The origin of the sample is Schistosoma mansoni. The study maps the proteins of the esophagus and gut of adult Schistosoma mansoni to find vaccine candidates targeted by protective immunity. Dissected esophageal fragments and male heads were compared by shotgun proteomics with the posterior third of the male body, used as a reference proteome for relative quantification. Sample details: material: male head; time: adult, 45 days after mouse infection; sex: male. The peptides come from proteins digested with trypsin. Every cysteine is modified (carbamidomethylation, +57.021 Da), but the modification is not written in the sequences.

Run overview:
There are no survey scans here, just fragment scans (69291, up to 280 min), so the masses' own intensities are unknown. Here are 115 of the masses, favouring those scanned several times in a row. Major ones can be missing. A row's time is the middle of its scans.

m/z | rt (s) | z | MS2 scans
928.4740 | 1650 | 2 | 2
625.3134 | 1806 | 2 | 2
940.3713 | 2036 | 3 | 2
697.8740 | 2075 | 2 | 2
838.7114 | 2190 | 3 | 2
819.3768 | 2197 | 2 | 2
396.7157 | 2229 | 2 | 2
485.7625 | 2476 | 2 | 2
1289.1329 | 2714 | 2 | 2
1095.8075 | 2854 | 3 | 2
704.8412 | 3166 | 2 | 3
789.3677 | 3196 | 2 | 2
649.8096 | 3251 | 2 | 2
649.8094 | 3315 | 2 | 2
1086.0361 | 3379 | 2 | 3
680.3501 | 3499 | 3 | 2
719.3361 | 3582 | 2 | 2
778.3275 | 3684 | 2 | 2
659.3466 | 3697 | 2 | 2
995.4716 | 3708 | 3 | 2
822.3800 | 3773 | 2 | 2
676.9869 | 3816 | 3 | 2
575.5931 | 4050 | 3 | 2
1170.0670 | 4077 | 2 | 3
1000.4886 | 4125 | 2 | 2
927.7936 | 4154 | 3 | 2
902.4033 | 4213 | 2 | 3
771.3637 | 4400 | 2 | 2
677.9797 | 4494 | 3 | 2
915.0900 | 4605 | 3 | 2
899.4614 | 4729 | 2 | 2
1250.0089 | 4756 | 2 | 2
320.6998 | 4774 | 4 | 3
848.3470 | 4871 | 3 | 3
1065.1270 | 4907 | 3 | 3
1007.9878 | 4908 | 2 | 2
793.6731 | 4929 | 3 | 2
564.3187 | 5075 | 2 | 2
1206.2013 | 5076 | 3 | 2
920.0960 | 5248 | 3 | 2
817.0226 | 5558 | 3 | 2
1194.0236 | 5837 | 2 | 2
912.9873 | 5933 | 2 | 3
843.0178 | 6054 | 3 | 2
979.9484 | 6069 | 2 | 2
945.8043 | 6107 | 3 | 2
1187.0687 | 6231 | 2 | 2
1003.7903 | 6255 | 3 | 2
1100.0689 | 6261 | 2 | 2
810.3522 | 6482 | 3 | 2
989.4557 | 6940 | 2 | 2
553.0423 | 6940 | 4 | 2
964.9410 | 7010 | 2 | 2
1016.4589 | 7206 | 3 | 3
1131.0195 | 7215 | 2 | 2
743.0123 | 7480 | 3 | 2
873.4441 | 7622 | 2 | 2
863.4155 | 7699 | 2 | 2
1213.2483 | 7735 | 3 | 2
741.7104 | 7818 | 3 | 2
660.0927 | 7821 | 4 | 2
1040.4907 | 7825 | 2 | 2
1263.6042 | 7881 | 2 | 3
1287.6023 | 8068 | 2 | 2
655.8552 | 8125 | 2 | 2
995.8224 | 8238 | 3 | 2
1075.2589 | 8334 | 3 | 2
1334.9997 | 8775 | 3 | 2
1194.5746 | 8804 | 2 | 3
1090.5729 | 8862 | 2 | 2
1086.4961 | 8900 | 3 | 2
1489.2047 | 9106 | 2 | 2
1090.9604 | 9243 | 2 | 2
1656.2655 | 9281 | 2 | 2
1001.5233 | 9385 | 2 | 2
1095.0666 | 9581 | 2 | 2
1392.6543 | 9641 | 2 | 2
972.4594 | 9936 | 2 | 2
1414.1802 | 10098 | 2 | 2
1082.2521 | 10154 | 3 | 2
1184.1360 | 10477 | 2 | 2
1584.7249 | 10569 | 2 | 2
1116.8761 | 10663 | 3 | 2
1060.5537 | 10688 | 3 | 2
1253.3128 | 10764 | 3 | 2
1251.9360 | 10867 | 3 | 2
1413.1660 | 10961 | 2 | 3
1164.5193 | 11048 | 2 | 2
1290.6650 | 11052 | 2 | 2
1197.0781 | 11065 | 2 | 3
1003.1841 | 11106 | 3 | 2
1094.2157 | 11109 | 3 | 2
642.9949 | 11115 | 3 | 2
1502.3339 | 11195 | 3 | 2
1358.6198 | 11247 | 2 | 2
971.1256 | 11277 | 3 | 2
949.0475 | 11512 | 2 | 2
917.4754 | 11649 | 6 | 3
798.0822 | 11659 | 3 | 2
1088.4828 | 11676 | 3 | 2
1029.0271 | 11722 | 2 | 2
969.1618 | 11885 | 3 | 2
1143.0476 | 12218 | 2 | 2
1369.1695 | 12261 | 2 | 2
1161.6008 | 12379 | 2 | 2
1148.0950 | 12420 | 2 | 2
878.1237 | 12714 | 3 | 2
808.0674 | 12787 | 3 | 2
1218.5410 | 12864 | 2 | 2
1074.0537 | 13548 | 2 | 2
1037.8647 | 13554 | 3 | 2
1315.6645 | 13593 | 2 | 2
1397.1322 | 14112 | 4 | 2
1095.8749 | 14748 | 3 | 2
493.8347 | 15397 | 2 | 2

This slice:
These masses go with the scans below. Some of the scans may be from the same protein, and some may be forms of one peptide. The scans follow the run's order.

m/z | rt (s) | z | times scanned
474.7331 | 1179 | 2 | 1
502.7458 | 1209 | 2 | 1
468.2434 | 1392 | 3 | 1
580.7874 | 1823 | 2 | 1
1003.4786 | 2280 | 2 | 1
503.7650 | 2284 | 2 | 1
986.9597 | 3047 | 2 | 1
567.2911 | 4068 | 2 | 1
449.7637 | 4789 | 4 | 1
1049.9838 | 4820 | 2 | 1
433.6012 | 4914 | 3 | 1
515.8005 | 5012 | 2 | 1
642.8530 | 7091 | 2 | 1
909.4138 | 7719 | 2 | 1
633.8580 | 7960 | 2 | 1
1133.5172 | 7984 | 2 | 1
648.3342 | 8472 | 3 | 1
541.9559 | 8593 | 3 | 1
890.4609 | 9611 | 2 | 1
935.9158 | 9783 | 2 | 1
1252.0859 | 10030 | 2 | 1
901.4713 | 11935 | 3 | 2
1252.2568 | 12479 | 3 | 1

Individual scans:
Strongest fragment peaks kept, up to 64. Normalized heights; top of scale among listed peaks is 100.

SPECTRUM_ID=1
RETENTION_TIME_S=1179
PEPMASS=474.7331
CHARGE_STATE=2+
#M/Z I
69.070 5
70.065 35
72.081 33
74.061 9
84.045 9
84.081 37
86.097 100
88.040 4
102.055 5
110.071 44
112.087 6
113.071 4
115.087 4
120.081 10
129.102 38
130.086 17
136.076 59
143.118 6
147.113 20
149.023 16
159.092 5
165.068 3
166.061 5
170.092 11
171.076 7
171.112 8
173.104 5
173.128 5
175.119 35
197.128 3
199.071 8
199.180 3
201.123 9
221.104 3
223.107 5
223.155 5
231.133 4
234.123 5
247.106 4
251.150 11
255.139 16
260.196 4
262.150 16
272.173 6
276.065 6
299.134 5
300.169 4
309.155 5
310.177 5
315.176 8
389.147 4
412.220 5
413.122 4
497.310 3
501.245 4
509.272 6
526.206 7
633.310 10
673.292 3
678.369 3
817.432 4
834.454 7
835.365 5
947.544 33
Candidate: LHCDIYK
Estimated confidence: high
Source protein: Methionine--tRNA ligase, cytoplasmic (A0A3Q0KET6)
Peak assignments: K-NH3 immonium 84.081; L/I immonium 86.097; D immonium 88.040; H immonium 110.071; y1-H2O 129.102; y1-NH3 130.086; Y immonium 136.076; y1 147.113; a2 223.155; b2 251.150; y2 310.177; internal CDI 389.147; internal HCD 413.122; b4 526.206

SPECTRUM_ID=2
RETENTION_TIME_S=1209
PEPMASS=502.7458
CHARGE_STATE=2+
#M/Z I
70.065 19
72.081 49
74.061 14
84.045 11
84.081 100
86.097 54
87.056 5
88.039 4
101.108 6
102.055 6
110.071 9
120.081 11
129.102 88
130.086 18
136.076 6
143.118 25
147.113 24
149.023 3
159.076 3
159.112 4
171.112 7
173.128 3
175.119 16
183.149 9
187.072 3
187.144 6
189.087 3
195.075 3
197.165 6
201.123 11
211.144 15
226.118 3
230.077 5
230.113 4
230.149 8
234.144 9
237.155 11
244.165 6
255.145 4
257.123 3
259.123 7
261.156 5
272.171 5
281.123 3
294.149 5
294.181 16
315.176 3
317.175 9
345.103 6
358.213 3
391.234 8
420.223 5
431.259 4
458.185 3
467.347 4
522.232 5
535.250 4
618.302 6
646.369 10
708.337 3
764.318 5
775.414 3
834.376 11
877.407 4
Candidate: AVSENMTPR
Estimated confidence: fairly high
Source protein: Methionine--tRNA ligase, cytoplasmic (A0A3Q0KET6)
Peak assignments: P immonium 70.065; V immonium 72.081; T immonium 74.061; E-H2O immonium 84.045; N immonium 87.056; E immonium 102.055; a2 143.118; b2 171.112; y1 175.119; a3 230.149; y2-NH3 255.145; y2 272.171; y5 618.302; y7 834.376

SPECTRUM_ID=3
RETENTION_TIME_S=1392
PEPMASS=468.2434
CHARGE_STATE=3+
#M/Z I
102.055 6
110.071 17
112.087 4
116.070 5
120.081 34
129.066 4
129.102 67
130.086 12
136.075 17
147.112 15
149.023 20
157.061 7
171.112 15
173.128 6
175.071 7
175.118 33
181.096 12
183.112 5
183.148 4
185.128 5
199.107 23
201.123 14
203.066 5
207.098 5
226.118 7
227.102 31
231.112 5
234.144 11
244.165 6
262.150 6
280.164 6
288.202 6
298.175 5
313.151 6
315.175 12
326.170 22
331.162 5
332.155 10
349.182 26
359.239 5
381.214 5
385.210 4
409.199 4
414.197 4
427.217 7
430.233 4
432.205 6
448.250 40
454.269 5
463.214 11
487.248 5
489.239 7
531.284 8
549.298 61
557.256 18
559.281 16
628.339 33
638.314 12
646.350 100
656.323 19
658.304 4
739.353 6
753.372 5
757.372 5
Candidate: not identified

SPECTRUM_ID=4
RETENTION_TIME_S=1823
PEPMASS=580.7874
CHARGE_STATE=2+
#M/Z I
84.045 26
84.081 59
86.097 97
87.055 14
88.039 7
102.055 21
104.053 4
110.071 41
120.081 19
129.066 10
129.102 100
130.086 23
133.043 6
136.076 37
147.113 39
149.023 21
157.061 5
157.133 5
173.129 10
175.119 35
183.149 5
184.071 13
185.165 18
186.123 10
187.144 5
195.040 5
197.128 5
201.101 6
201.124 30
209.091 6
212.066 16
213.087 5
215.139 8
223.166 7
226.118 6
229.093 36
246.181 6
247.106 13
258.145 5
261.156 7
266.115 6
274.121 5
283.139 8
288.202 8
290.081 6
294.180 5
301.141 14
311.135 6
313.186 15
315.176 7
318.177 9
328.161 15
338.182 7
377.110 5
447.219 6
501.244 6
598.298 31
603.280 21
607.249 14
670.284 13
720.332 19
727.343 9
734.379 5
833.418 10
Candidate: NNVILCEGNK
Estimated confidence: high
Source protein: 2'-phosphotransferase (A0A5K4ECQ7)
Peak assignments: E-H2O immonium 84.045; K-NH3 immonium 84.081; L/I immonium 86.097; a1 87.055; E immonium 102.055; y1-H2O 129.102; y1-NH3 130.086; C(cam) immonium 133.043; y1 147.113; b2-NH3 212.066; b2 229.093; y2 261.156; b3-NH3 311.135; y3 318.177; b3 328.161; y4 447.219; y5 607.249; y6 720.332; y7 833.418

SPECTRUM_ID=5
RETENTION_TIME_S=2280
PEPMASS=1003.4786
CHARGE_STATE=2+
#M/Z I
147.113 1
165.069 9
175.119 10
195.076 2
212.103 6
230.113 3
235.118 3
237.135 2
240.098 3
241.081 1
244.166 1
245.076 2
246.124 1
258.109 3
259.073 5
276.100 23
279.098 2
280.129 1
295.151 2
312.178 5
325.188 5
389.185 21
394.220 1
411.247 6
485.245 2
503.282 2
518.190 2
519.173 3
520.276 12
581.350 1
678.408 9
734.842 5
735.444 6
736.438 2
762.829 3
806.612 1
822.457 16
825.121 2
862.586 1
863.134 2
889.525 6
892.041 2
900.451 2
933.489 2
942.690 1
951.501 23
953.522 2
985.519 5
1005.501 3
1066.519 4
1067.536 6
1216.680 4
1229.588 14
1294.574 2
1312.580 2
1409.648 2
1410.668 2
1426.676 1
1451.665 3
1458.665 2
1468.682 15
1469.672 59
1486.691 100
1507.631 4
Candidate: QYPHAVDKENHYTFEK
Estimated confidence: low
Source protein: Putative nadh-ubiquinone oxidoreductase ashi subunit (A0A3Q0KEI5), if the peptide is right
Peak assignments: y1 147.113; b3 389.185; y11 1409.648

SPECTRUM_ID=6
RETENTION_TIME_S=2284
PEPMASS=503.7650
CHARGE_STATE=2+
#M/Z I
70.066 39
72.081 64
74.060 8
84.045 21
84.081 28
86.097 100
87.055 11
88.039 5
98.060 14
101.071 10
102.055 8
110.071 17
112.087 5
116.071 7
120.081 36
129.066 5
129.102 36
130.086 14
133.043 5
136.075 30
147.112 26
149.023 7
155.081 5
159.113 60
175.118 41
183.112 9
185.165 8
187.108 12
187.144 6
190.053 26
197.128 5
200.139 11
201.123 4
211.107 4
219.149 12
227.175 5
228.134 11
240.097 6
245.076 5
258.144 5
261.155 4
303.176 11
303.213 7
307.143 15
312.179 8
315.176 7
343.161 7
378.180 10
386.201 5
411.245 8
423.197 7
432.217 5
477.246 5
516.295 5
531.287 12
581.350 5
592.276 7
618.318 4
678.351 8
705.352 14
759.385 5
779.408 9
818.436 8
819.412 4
Candidate: LNTFVEQR
Estimated confidence: fairly high
Source protein: Methionine--tRNA ligase, cytoplasmic (A0A3Q0KET6)
Peak assignments: V immonium 72.081; T immonium 74.060; E-H2O immonium 84.045; L/I immonium 86.097; N immonium 87.055; Q immonium 101.071; E immonium 102.055; R-NH3 immonium 112.087; F immonium 120.081; y1 175.118; a2 200.139; b2-NH3 211.107; b2 228.134; y2 303.176; y3 432.217; y4 531.287; y5 678.351; y6 779.408

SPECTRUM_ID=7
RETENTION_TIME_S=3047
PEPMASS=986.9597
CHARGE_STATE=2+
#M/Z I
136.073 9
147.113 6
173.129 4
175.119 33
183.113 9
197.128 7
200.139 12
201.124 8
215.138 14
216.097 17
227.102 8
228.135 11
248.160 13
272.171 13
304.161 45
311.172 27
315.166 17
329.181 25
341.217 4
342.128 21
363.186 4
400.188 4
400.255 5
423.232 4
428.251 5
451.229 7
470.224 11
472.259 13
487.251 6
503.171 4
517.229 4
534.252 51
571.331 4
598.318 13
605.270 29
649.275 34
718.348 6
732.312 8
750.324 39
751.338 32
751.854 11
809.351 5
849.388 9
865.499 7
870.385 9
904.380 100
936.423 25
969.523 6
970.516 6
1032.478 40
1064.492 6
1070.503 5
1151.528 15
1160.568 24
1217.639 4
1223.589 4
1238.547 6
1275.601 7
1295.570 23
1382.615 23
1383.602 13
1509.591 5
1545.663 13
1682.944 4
Candidate: LSQVYSGSSGASVTN[+0.9840]GNDTK
Estimated confidence: high
Source protein: Methionine--tRNA ligase, cytoplasmic (A0A3Q0KET6)
Peak assignments: y1 147.113; a2 173.129; b2-H2O 183.113; b2 201.124; internal SGA 216.097; y2 248.160; b3-H2O 311.172; internal SQV 315.166; b3 329.181; y3 363.186; a4 400.255; b4 428.251; y5-NH3 517.229; y5 534.252; y6 649.275; b7-NH3 718.348; y7-H2O 732.312; y7 750.324; y8 849.388; y9 936.423; y11 1064.492; y12 1151.528; b13 1223.589; y13 1238.547; y14 1295.570; y15 1382.615; y16 1545.663

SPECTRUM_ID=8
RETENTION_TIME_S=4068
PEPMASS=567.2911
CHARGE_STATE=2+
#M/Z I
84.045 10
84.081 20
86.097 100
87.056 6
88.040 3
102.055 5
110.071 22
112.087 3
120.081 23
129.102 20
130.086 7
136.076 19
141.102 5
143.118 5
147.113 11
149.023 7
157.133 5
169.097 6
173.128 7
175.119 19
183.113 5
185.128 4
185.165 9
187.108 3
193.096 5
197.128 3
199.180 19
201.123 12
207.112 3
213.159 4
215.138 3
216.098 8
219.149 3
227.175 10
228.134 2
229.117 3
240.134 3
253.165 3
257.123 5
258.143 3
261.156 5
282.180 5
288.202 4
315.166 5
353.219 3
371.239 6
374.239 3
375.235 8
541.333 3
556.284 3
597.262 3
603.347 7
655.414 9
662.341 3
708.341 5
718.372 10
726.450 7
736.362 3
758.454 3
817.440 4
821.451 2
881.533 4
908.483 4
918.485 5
Candidate: TNTVDLDSLR
Estimated confidence: high
Source protein: Ubiquinone biosynthesis protein COQ4 homolog, mitochondrial (A0A5K4F835)
Peak assignments: L/I immonium 86.097; N immonium 87.056; D immonium 88.040; R-NH3 immonium 112.087; y1 175.119; b2 216.098; y2 288.202; internal NTV 315.166; y3 375.235; y5 603.347; y6 718.372; y7 817.440; y8 918.485

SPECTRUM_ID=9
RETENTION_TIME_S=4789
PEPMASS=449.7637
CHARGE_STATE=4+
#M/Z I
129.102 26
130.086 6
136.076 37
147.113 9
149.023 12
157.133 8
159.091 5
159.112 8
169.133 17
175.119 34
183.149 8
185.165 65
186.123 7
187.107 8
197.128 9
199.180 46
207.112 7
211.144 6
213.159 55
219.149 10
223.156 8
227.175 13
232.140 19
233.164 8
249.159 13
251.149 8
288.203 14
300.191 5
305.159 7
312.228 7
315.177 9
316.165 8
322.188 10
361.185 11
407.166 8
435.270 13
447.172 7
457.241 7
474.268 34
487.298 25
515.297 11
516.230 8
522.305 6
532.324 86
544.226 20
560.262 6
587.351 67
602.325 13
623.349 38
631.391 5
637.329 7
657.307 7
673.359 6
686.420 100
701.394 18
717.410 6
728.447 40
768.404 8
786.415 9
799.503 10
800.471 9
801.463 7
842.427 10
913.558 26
Candidate: LLPDGHHIGKPVPLFR
Estimated confidence: high
Source protein: Methionine--tRNA ligase, cytoplasmic (A0A3Q0KET6)
Peak assignments: y1 175.119; a2 199.180; b2 227.175; y2-NH3 305.159; y2 322.188; internal PDGH 407.166; y3 435.270; internal DGHH 447.172; y4-NH3 515.297; y4 532.324; internal PDGHH 544.226; y5 631.391; internal PDGHHI 657.307; y6 728.447; y8 913.558

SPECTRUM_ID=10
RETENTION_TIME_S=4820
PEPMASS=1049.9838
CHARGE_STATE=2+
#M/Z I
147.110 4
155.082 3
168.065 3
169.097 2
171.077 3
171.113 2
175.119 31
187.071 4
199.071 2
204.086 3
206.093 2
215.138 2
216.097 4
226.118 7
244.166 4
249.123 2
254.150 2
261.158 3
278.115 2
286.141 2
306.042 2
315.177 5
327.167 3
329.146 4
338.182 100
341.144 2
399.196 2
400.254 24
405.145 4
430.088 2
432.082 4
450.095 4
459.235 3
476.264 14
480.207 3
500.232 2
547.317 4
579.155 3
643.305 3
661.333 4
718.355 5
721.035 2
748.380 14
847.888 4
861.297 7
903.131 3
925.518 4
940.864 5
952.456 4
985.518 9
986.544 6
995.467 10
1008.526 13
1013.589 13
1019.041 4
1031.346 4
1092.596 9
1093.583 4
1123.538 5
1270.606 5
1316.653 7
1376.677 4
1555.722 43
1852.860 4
Candidate: unidentified

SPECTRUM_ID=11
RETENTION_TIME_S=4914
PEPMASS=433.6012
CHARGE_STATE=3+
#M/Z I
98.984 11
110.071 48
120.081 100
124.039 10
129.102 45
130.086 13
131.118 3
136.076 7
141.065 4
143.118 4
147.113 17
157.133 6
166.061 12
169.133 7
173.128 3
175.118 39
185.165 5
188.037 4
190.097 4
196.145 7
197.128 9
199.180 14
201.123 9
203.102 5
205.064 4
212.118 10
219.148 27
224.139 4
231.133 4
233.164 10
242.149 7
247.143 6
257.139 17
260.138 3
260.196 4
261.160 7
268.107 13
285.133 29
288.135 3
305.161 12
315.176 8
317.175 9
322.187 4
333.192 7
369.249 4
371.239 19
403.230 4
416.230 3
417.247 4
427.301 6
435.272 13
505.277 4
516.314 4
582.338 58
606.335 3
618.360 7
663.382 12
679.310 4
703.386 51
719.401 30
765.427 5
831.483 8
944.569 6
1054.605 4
Candidate: ILQLKPFQGVR
Estimated confidence: high
Source protein: 2'-phosphotransferase (A0A5K4ECQ7)
Peak assignments: F immonium 120.081; y1 175.118; a2 199.180; y5 606.335; y6 703.386; y7 831.483; y8 944.569

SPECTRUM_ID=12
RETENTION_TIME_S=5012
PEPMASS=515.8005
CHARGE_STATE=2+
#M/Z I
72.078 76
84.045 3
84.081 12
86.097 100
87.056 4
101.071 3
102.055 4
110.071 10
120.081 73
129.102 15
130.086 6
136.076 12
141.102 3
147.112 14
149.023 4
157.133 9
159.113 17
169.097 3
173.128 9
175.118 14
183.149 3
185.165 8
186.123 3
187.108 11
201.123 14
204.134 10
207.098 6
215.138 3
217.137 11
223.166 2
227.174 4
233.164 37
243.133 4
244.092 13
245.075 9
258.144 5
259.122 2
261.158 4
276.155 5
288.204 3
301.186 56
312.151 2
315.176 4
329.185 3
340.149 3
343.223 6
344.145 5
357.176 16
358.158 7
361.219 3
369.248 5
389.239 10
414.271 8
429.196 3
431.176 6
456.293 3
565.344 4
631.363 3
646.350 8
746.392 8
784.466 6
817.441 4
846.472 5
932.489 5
Candidate: FINEILPGK
Estimated confidence: high
Source protein: DUF3421 domain-containing protein (G4LX94)
Peak assignments: E-H2O immonium 84.045; K-NH3 immonium 84.081; L/I immonium 86.097; N immonium 87.056; E immonium 102.055; F immonium 120.081; y1-H2O 129.102; y1-NH3 130.086; y1 147.112; y2-H2O 186.123; y2-NH3 187.108; y2 204.134; internal EI-CO 215.138; internal IL 227.174; a2 233.164; internal EI 243.133; internal NE 244.092; b2 261.158; y3 301.186; internal INE 357.176; y4 414.271

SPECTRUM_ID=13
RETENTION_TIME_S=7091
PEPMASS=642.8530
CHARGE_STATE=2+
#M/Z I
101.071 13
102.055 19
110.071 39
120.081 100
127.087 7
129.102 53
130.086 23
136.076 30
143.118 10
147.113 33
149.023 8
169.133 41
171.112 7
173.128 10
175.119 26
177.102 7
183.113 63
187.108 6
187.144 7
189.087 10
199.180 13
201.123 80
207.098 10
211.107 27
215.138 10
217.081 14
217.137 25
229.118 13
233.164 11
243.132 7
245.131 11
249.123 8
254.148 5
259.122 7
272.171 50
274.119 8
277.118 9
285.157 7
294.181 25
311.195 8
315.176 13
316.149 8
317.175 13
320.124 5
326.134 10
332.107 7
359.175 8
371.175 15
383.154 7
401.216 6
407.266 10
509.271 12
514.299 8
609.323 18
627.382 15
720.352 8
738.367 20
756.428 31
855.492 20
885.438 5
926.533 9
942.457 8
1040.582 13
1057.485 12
Candidate: LMNAVELIEPR
Estimated confidence: high
Source protein: Methionine--tRNA ligase, cytoplasmic (A0A3Q0KET6)
Peak assignments: E immonium 102.055; y1 175.119; a2 217.137; b2 245.131; y2 272.171; b3 359.175; y3 401.216; y4 514.299; y5 627.382; y6 756.428; y7 855.492; y8 926.533; y9 1040.582
Further peaks fit a co-eluting peptide: EVDGFESDLFK (2+, m/z 643.30): y1 147.113; b2 229.118; y2 294.181; y3 407.266; y5 609.323; y6 738.367; y7 885.438; y8 942.457; y9 1057.485

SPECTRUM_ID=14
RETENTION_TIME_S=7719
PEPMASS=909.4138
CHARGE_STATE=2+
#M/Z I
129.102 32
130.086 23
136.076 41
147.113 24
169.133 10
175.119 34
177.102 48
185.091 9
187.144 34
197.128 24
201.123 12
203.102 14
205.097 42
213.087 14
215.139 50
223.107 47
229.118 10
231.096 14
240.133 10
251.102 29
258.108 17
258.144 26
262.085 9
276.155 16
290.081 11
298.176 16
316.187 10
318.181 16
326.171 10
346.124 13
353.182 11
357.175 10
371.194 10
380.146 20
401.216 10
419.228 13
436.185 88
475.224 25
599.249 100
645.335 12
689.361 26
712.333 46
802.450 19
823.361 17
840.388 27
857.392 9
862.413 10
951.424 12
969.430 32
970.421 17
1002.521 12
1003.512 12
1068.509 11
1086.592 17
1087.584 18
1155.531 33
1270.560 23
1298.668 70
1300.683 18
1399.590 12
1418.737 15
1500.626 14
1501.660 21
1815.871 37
Candidate: GFITEDSVEQLYCEK
Estimated confidence: high
Source protein: Methionine--tRNA ligase, cytoplasmic (A0A3Q0KET6)
Peak assignments: y1-H2O 129.102; y1-NH3 130.086; Y immonium 136.076; y1 147.113; a2 177.102; internal IT-CO 187.144; internal IT-H2O 197.128; internal VE-CO 201.123; internal TE-CO 203.102; b2 205.097; internal TE-H2O 213.087; internal IT 215.139; internal VE 229.118; internal TE 231.096; internal EQ 258.108; y2-H2O 258.144; internal CE-CO 262.085; y2 276.155; internal CE 290.081; b3 318.181; internal TED 346.124; internal EQL-H2O 353.182; internal VEQ 357.175; internal EQL 371.194; b4-H2O 401.216; b4 419.228; y3 436.185; y4 599.249; y5 712.333; y6-NH3 823.361; y6 840.388; y7-H2O 951.424; y7 969.430; y8 1068.509; y9 1155.531; y10 1270.560; y11 1399.590

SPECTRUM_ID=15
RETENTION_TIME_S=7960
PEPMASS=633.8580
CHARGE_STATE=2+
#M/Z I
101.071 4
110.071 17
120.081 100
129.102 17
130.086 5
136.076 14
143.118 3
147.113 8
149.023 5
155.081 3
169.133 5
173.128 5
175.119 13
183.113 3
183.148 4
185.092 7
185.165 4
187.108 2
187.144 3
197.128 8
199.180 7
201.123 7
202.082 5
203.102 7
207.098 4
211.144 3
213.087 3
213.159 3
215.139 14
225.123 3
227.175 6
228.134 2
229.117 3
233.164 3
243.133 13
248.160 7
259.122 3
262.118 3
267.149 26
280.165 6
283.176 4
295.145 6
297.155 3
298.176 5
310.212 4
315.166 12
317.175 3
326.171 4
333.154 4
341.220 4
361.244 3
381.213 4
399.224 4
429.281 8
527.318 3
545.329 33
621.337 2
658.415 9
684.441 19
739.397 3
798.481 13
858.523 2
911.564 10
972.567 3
Candidate: FFNSIIPSITK
Estimated confidence: high
Source protein: Methionine--tRNA ligase, cytoplasmic (A0A3Q0KET6)
Peak assignments: F immonium 120.081; y1-H2O 129.102; y1-NH3 130.086; y1 147.113; y2 248.160; a2 267.149; internal IPS-H2O 280.165; b2 295.145; internal NSI-H2O 297.155; internal IPS 298.176; internal NSI 315.166; y3 361.244; internal PSIT 399.224; y5-H2O 527.318; y5 545.329; y6 658.415; y8 858.523; y9 972.567

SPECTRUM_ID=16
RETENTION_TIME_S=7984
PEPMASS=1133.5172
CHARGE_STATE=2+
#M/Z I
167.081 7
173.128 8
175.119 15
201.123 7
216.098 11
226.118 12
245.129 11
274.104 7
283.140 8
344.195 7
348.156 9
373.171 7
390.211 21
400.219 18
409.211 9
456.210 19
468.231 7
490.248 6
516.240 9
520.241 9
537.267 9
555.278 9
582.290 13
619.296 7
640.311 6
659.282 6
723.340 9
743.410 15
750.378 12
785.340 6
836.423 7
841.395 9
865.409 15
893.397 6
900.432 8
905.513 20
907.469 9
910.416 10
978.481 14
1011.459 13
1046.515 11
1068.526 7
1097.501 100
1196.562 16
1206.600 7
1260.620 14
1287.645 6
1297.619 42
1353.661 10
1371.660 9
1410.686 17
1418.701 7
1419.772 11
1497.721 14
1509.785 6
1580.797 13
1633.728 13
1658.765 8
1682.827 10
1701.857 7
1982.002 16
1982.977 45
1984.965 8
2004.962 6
Candidate: YTTNEPYSWITYQEVDEK
Estimated confidence: low
Source protein: long-chain-fatty-acid--CoA ligase (A0A3Q0KTA1), if the peptide is right
Peak assignments: b3-H2O 348.156; y3-H2O 373.171; y4 490.248; y5 619.296; y7-NH3 893.397; y7 910.416; y8 1011.459

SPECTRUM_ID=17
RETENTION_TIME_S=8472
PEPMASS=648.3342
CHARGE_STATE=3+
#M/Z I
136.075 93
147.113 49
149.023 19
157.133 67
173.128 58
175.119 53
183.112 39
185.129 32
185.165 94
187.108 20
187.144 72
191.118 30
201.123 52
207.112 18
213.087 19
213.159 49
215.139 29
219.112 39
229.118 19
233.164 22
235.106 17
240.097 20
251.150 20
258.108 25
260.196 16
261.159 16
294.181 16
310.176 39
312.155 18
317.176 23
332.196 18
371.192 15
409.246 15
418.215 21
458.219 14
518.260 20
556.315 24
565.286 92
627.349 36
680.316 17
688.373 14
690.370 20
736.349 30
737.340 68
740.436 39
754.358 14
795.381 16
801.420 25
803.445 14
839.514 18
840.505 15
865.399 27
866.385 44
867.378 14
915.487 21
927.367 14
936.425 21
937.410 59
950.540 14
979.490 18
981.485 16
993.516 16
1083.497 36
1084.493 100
Candidate: unidentified

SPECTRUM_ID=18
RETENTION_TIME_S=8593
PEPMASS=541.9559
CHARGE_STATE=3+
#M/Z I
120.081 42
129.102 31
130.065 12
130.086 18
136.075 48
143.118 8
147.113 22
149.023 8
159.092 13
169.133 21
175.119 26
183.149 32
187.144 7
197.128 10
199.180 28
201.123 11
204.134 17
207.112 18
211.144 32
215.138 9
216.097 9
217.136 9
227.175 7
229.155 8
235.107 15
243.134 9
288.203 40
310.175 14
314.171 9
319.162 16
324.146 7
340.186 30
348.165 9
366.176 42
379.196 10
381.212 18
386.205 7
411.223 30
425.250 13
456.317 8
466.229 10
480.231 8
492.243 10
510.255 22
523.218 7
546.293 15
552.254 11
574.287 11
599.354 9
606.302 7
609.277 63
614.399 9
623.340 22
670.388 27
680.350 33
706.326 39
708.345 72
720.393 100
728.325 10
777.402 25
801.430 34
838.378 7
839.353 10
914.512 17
Candidate: DLHWGVPVPLEAYK
Estimated confidence: high
Source protein: Methionine--tRNA ligase, cytoplasmic (A0A3Q0KET6)
Peak assignments: y1-H2O 129.102; y1-NH3 130.086; Y immonium 136.075; y1 147.113; W immonium 159.092; a2 201.123; y2 310.175; internal LEA 314.171; internal PLE 340.186; b3-H2O 348.165; b3 366.176; y3 381.212; internal PLEA 411.223; internal HWGV 480.231; y4-H2O 492.243; y4 510.255; b4 552.254; internal PLEAY 574.287; b5 609.277; y5 623.340; a6 680.350; b6 708.345; y6 720.393

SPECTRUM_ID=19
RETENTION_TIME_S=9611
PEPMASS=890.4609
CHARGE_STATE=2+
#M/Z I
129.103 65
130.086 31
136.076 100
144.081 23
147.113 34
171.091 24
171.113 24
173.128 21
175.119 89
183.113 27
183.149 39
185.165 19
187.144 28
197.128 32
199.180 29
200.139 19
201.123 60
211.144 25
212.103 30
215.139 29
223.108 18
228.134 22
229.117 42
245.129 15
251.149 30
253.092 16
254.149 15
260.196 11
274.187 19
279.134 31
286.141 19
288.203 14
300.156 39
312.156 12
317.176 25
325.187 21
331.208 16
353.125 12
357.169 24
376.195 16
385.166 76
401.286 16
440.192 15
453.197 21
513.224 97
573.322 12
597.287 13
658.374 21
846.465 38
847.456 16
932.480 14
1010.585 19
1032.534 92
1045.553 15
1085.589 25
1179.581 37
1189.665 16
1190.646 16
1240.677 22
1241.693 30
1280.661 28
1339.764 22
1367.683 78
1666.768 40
Candidate: ADLLSTFGETSGELALR
Estimated confidence: high
Source protein: Ubiquinone biosynthesis protein COQ4 homolog, mitochondrial (A0A5K4F835)
Peak assignments: y1 175.119; y2 288.203; b3 300.156; y8 846.465; y10 1032.534; y12 1280.661; y13 1367.683

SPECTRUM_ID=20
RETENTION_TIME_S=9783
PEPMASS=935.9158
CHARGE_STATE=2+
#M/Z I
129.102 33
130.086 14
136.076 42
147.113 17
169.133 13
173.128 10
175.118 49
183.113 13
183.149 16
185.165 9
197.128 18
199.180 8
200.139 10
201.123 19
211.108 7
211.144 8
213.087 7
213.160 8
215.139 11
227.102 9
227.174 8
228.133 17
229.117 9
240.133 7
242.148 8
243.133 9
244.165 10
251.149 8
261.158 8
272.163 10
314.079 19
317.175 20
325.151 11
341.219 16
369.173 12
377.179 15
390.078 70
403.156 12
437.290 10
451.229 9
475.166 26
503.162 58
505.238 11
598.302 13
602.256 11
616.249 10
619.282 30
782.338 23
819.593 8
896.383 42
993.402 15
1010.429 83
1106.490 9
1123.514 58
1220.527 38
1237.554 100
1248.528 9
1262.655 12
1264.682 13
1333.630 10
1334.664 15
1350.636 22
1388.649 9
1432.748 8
Candidate: no peptide assigned
Part of the spectrum fits: CDMLLNLNNYNQSDR (2+, m/z 935.42): y1 175.118; y3 377.179; y4 505.238; y5 619.282; y6 782.338; y7 896.383; y8 1010.429; y9 1123.514; y10 1237.554; y11 1350.636

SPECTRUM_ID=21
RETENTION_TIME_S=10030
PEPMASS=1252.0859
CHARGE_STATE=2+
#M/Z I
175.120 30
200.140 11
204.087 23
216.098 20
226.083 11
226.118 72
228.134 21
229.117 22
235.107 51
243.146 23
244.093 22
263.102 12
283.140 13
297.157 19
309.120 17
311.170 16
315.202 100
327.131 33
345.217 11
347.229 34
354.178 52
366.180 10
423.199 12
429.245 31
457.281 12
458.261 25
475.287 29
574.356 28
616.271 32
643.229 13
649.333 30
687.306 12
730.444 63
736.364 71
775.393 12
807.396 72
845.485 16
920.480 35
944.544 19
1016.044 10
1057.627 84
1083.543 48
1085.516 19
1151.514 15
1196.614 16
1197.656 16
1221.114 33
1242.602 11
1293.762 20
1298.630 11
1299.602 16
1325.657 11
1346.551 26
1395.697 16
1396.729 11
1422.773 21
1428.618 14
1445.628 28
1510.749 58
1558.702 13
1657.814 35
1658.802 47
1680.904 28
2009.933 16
Candidate: DFNDPQQFDAQLYLASGYNPAK with an M+1 precursor
Estimated confidence: fairly high
Source protein: Putative nadh-ubiquinone oxidoreductase ashi subunit (A0A3Q0KEI5)
Peak assignments: y2-H2O 200.140; internal ASG 216.098; a2 235.107; b2 263.102; internal NPA 283.140; y3 315.202; internal NDP 327.131; internal PQQ 354.178; y4 429.245; internal PQQFD 616.271; y6 649.333; internal PQQFDA 687.306; y7 736.364; y8 807.396; y9 920.480; y10 1083.543; y14 1510.749; y15 1657.814

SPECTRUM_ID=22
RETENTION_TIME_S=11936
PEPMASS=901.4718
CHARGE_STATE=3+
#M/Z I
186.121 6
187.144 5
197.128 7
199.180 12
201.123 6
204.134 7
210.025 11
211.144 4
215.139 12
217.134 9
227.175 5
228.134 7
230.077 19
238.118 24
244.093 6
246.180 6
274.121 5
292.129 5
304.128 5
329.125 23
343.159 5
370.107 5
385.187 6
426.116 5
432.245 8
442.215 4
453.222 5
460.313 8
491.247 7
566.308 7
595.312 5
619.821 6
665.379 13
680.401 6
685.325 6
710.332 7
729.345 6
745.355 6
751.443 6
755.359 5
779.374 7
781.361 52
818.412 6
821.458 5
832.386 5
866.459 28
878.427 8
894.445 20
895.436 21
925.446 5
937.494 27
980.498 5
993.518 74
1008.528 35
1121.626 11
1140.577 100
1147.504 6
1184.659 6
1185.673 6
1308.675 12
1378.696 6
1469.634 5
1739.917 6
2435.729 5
Candidate: DNVPFHAIVFPACLLAADAGYTLVK
Estimated confidence: high
Source protein: Methionine--tRNA ligase, cytoplasmic (A0A3Q0KET6)
Peak assignments: internal TL-CO 187.144; internal VP 197.128; internal LL-CO 199.180; internal TL 215.139; internal LL 227.175; b2 230.077; internal DAG 244.093; y2 246.180; internal CL 274.121; internal AGY 292.129; internal PAC 329.125; internal PFHA 453.222; y4 460.313; internal PFHAI 566.308; internal PFHAIV 665.379; y6 680.401; b6 710.332; y7 751.443; b7 781.361; y8 866.459; b8 894.445; y9 937.494; b9 993.518; y10 1008.528; y11 1121.626; b10 1140.577; b12 1308.675

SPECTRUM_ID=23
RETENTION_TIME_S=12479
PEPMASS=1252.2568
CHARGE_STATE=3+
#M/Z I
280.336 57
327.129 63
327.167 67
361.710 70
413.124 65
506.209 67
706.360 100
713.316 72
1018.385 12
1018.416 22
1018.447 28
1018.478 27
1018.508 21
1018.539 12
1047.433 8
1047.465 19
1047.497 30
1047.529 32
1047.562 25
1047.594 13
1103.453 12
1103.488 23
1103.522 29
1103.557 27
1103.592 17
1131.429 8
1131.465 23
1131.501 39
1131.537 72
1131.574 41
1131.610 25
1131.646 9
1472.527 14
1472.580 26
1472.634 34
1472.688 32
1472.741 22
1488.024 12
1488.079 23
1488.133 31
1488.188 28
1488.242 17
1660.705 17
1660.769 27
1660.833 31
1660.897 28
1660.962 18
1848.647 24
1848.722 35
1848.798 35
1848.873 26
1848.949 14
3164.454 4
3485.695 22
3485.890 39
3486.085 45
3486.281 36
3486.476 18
Candidate: RPESQDSAFIWDDFMLVNNSELLNNLGNFVNR
Estimated confidence: low
Source protein: Methionine--tRNA ligase, cytoplasmic (A0A3Q0KET6), if the peptide is right
Peak assignments: y6 706.360; b6 713.316; b9 1018.447; y9 1047.529; b10 1131.537; y13-NH3 1472.741

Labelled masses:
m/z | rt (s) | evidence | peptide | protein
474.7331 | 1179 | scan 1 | LHCDIYK | Methionine--tRNA ligase, cytoplasmic (A0A3Q0KET6)
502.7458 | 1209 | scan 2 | AVSENMTPR | Methionine--tRNA ligase, cytoplasmic (A0A3Q0KET6)
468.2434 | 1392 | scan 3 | unlabelled | -
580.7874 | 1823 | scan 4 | NNVILCEGNK | 2'-phosphotransferase (A0A5K4ECQ7)
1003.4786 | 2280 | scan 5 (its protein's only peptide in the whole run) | QYPHAVDKENHYTFEK (only a guess) | Putative nadh-ubiquinone oxidoreductase ashi subunit (A0A3Q0KEI5), if the peptide is right (rests on one peptide)
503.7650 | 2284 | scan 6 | LNTFVEQR | Methionine--tRNA ligase, cytoplasmic (A0A3Q0KET6)
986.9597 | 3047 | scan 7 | LSQVYSGSSGASVTN[+0.9840]GNDTK | Methionine--tRNA ligase, cytoplasmic (A0A3Q0KET6)
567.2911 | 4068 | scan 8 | TNTVDLDSLR | Ubiquinone biosynthesis protein COQ4 homolog, mitochondrial (A0A5K4F835)
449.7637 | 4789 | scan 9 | LLPDGHHIGKPVPLFR | Methionine--tRNA ligase, cytoplasmic (A0A3Q0KET6)
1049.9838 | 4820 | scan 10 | unlabelled | -
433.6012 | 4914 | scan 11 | ILQLKPFQGVR | 2'-phosphotransferase (A0A5K4ECQ7)
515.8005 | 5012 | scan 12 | FINEILPGK | DUF3421 domain-containing protein (G4LX94)
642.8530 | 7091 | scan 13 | LMNAVELIEPR | Methionine--tRNA ligase, cytoplasmic (A0A3Q0KET6)
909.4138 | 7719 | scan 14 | GFITEDSVEQLYCEK | Methionine--tRNA ligase, cytoplasmic (A0A3Q0KET6)
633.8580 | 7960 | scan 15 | FFNSIIPSITK | Methionine--tRNA ligase, cytoplasmic (A0A3Q0KET6)
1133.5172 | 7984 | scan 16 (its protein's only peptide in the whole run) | YTTNEPYSWITYQEVDEK (uncertain) | long-chain-fatty-acid--CoA ligase (A0A3Q0KTA1), if the peptide is right (rests on one peptide)
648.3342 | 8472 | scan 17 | unlabelled | -
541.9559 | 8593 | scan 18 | DLHWGVPVPLEAYK | Methionine--tRNA ligase, cytoplasmic (A0A3Q0KET6)
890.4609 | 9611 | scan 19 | ADLLSTFGETSGELALR | Ubiquinone biosynthesis protein COQ4 homolog, mitochondrial (A0A5K4F835)
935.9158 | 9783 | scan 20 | unlabelled | -
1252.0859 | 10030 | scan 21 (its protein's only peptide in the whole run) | DFNDPQQFDAQLYLASGYNPAK with an M+1 precursor | Putative nadh-ubiquinone oxidoreductase ashi subunit (A0A3Q0KEI5) (rests on one peptide)
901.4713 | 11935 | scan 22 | DNVPFHAIVFPACLLAADAGYTLVK | Methionine--tRNA ligase, cytoplasmic (A0A3Q0KET6)
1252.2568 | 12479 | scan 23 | RPESQDSAFIWDDFMLVNNSELLNNLGNFVNR (uncertain) | Methionine--tRNA ligase, cytoplasmic (A0A3Q0KET6), if the peptide is right

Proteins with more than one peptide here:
- Scans 1, 2, 6, 7, 9, 13, 14, 15, 18 and 22: 10 peptides of Methionine--tRNA ligase, cytoplasmic (A0A3Q0KET6). These scans cover residues 107-115, 124-130, 162-176, 209-219, 246-253, 285-298, 344-368, 453-463, 583-598 and 608-627 of its 627 residues. Scan 23 may belong here too.
- Scans 4 and 11: 2 peptides of 2'-phosphotransferase (A0A5K4ECQ7). These scans cover residues 178-188 and 312-321 of its 346 residues.
- Scans 8 and 19: 2 peptides of Ubiquinone biosynthesis protein COQ4 homolog, mitochondrial (A0A5K4F835). These scans cover residues 65-81 and 105-114 of its 262 residues.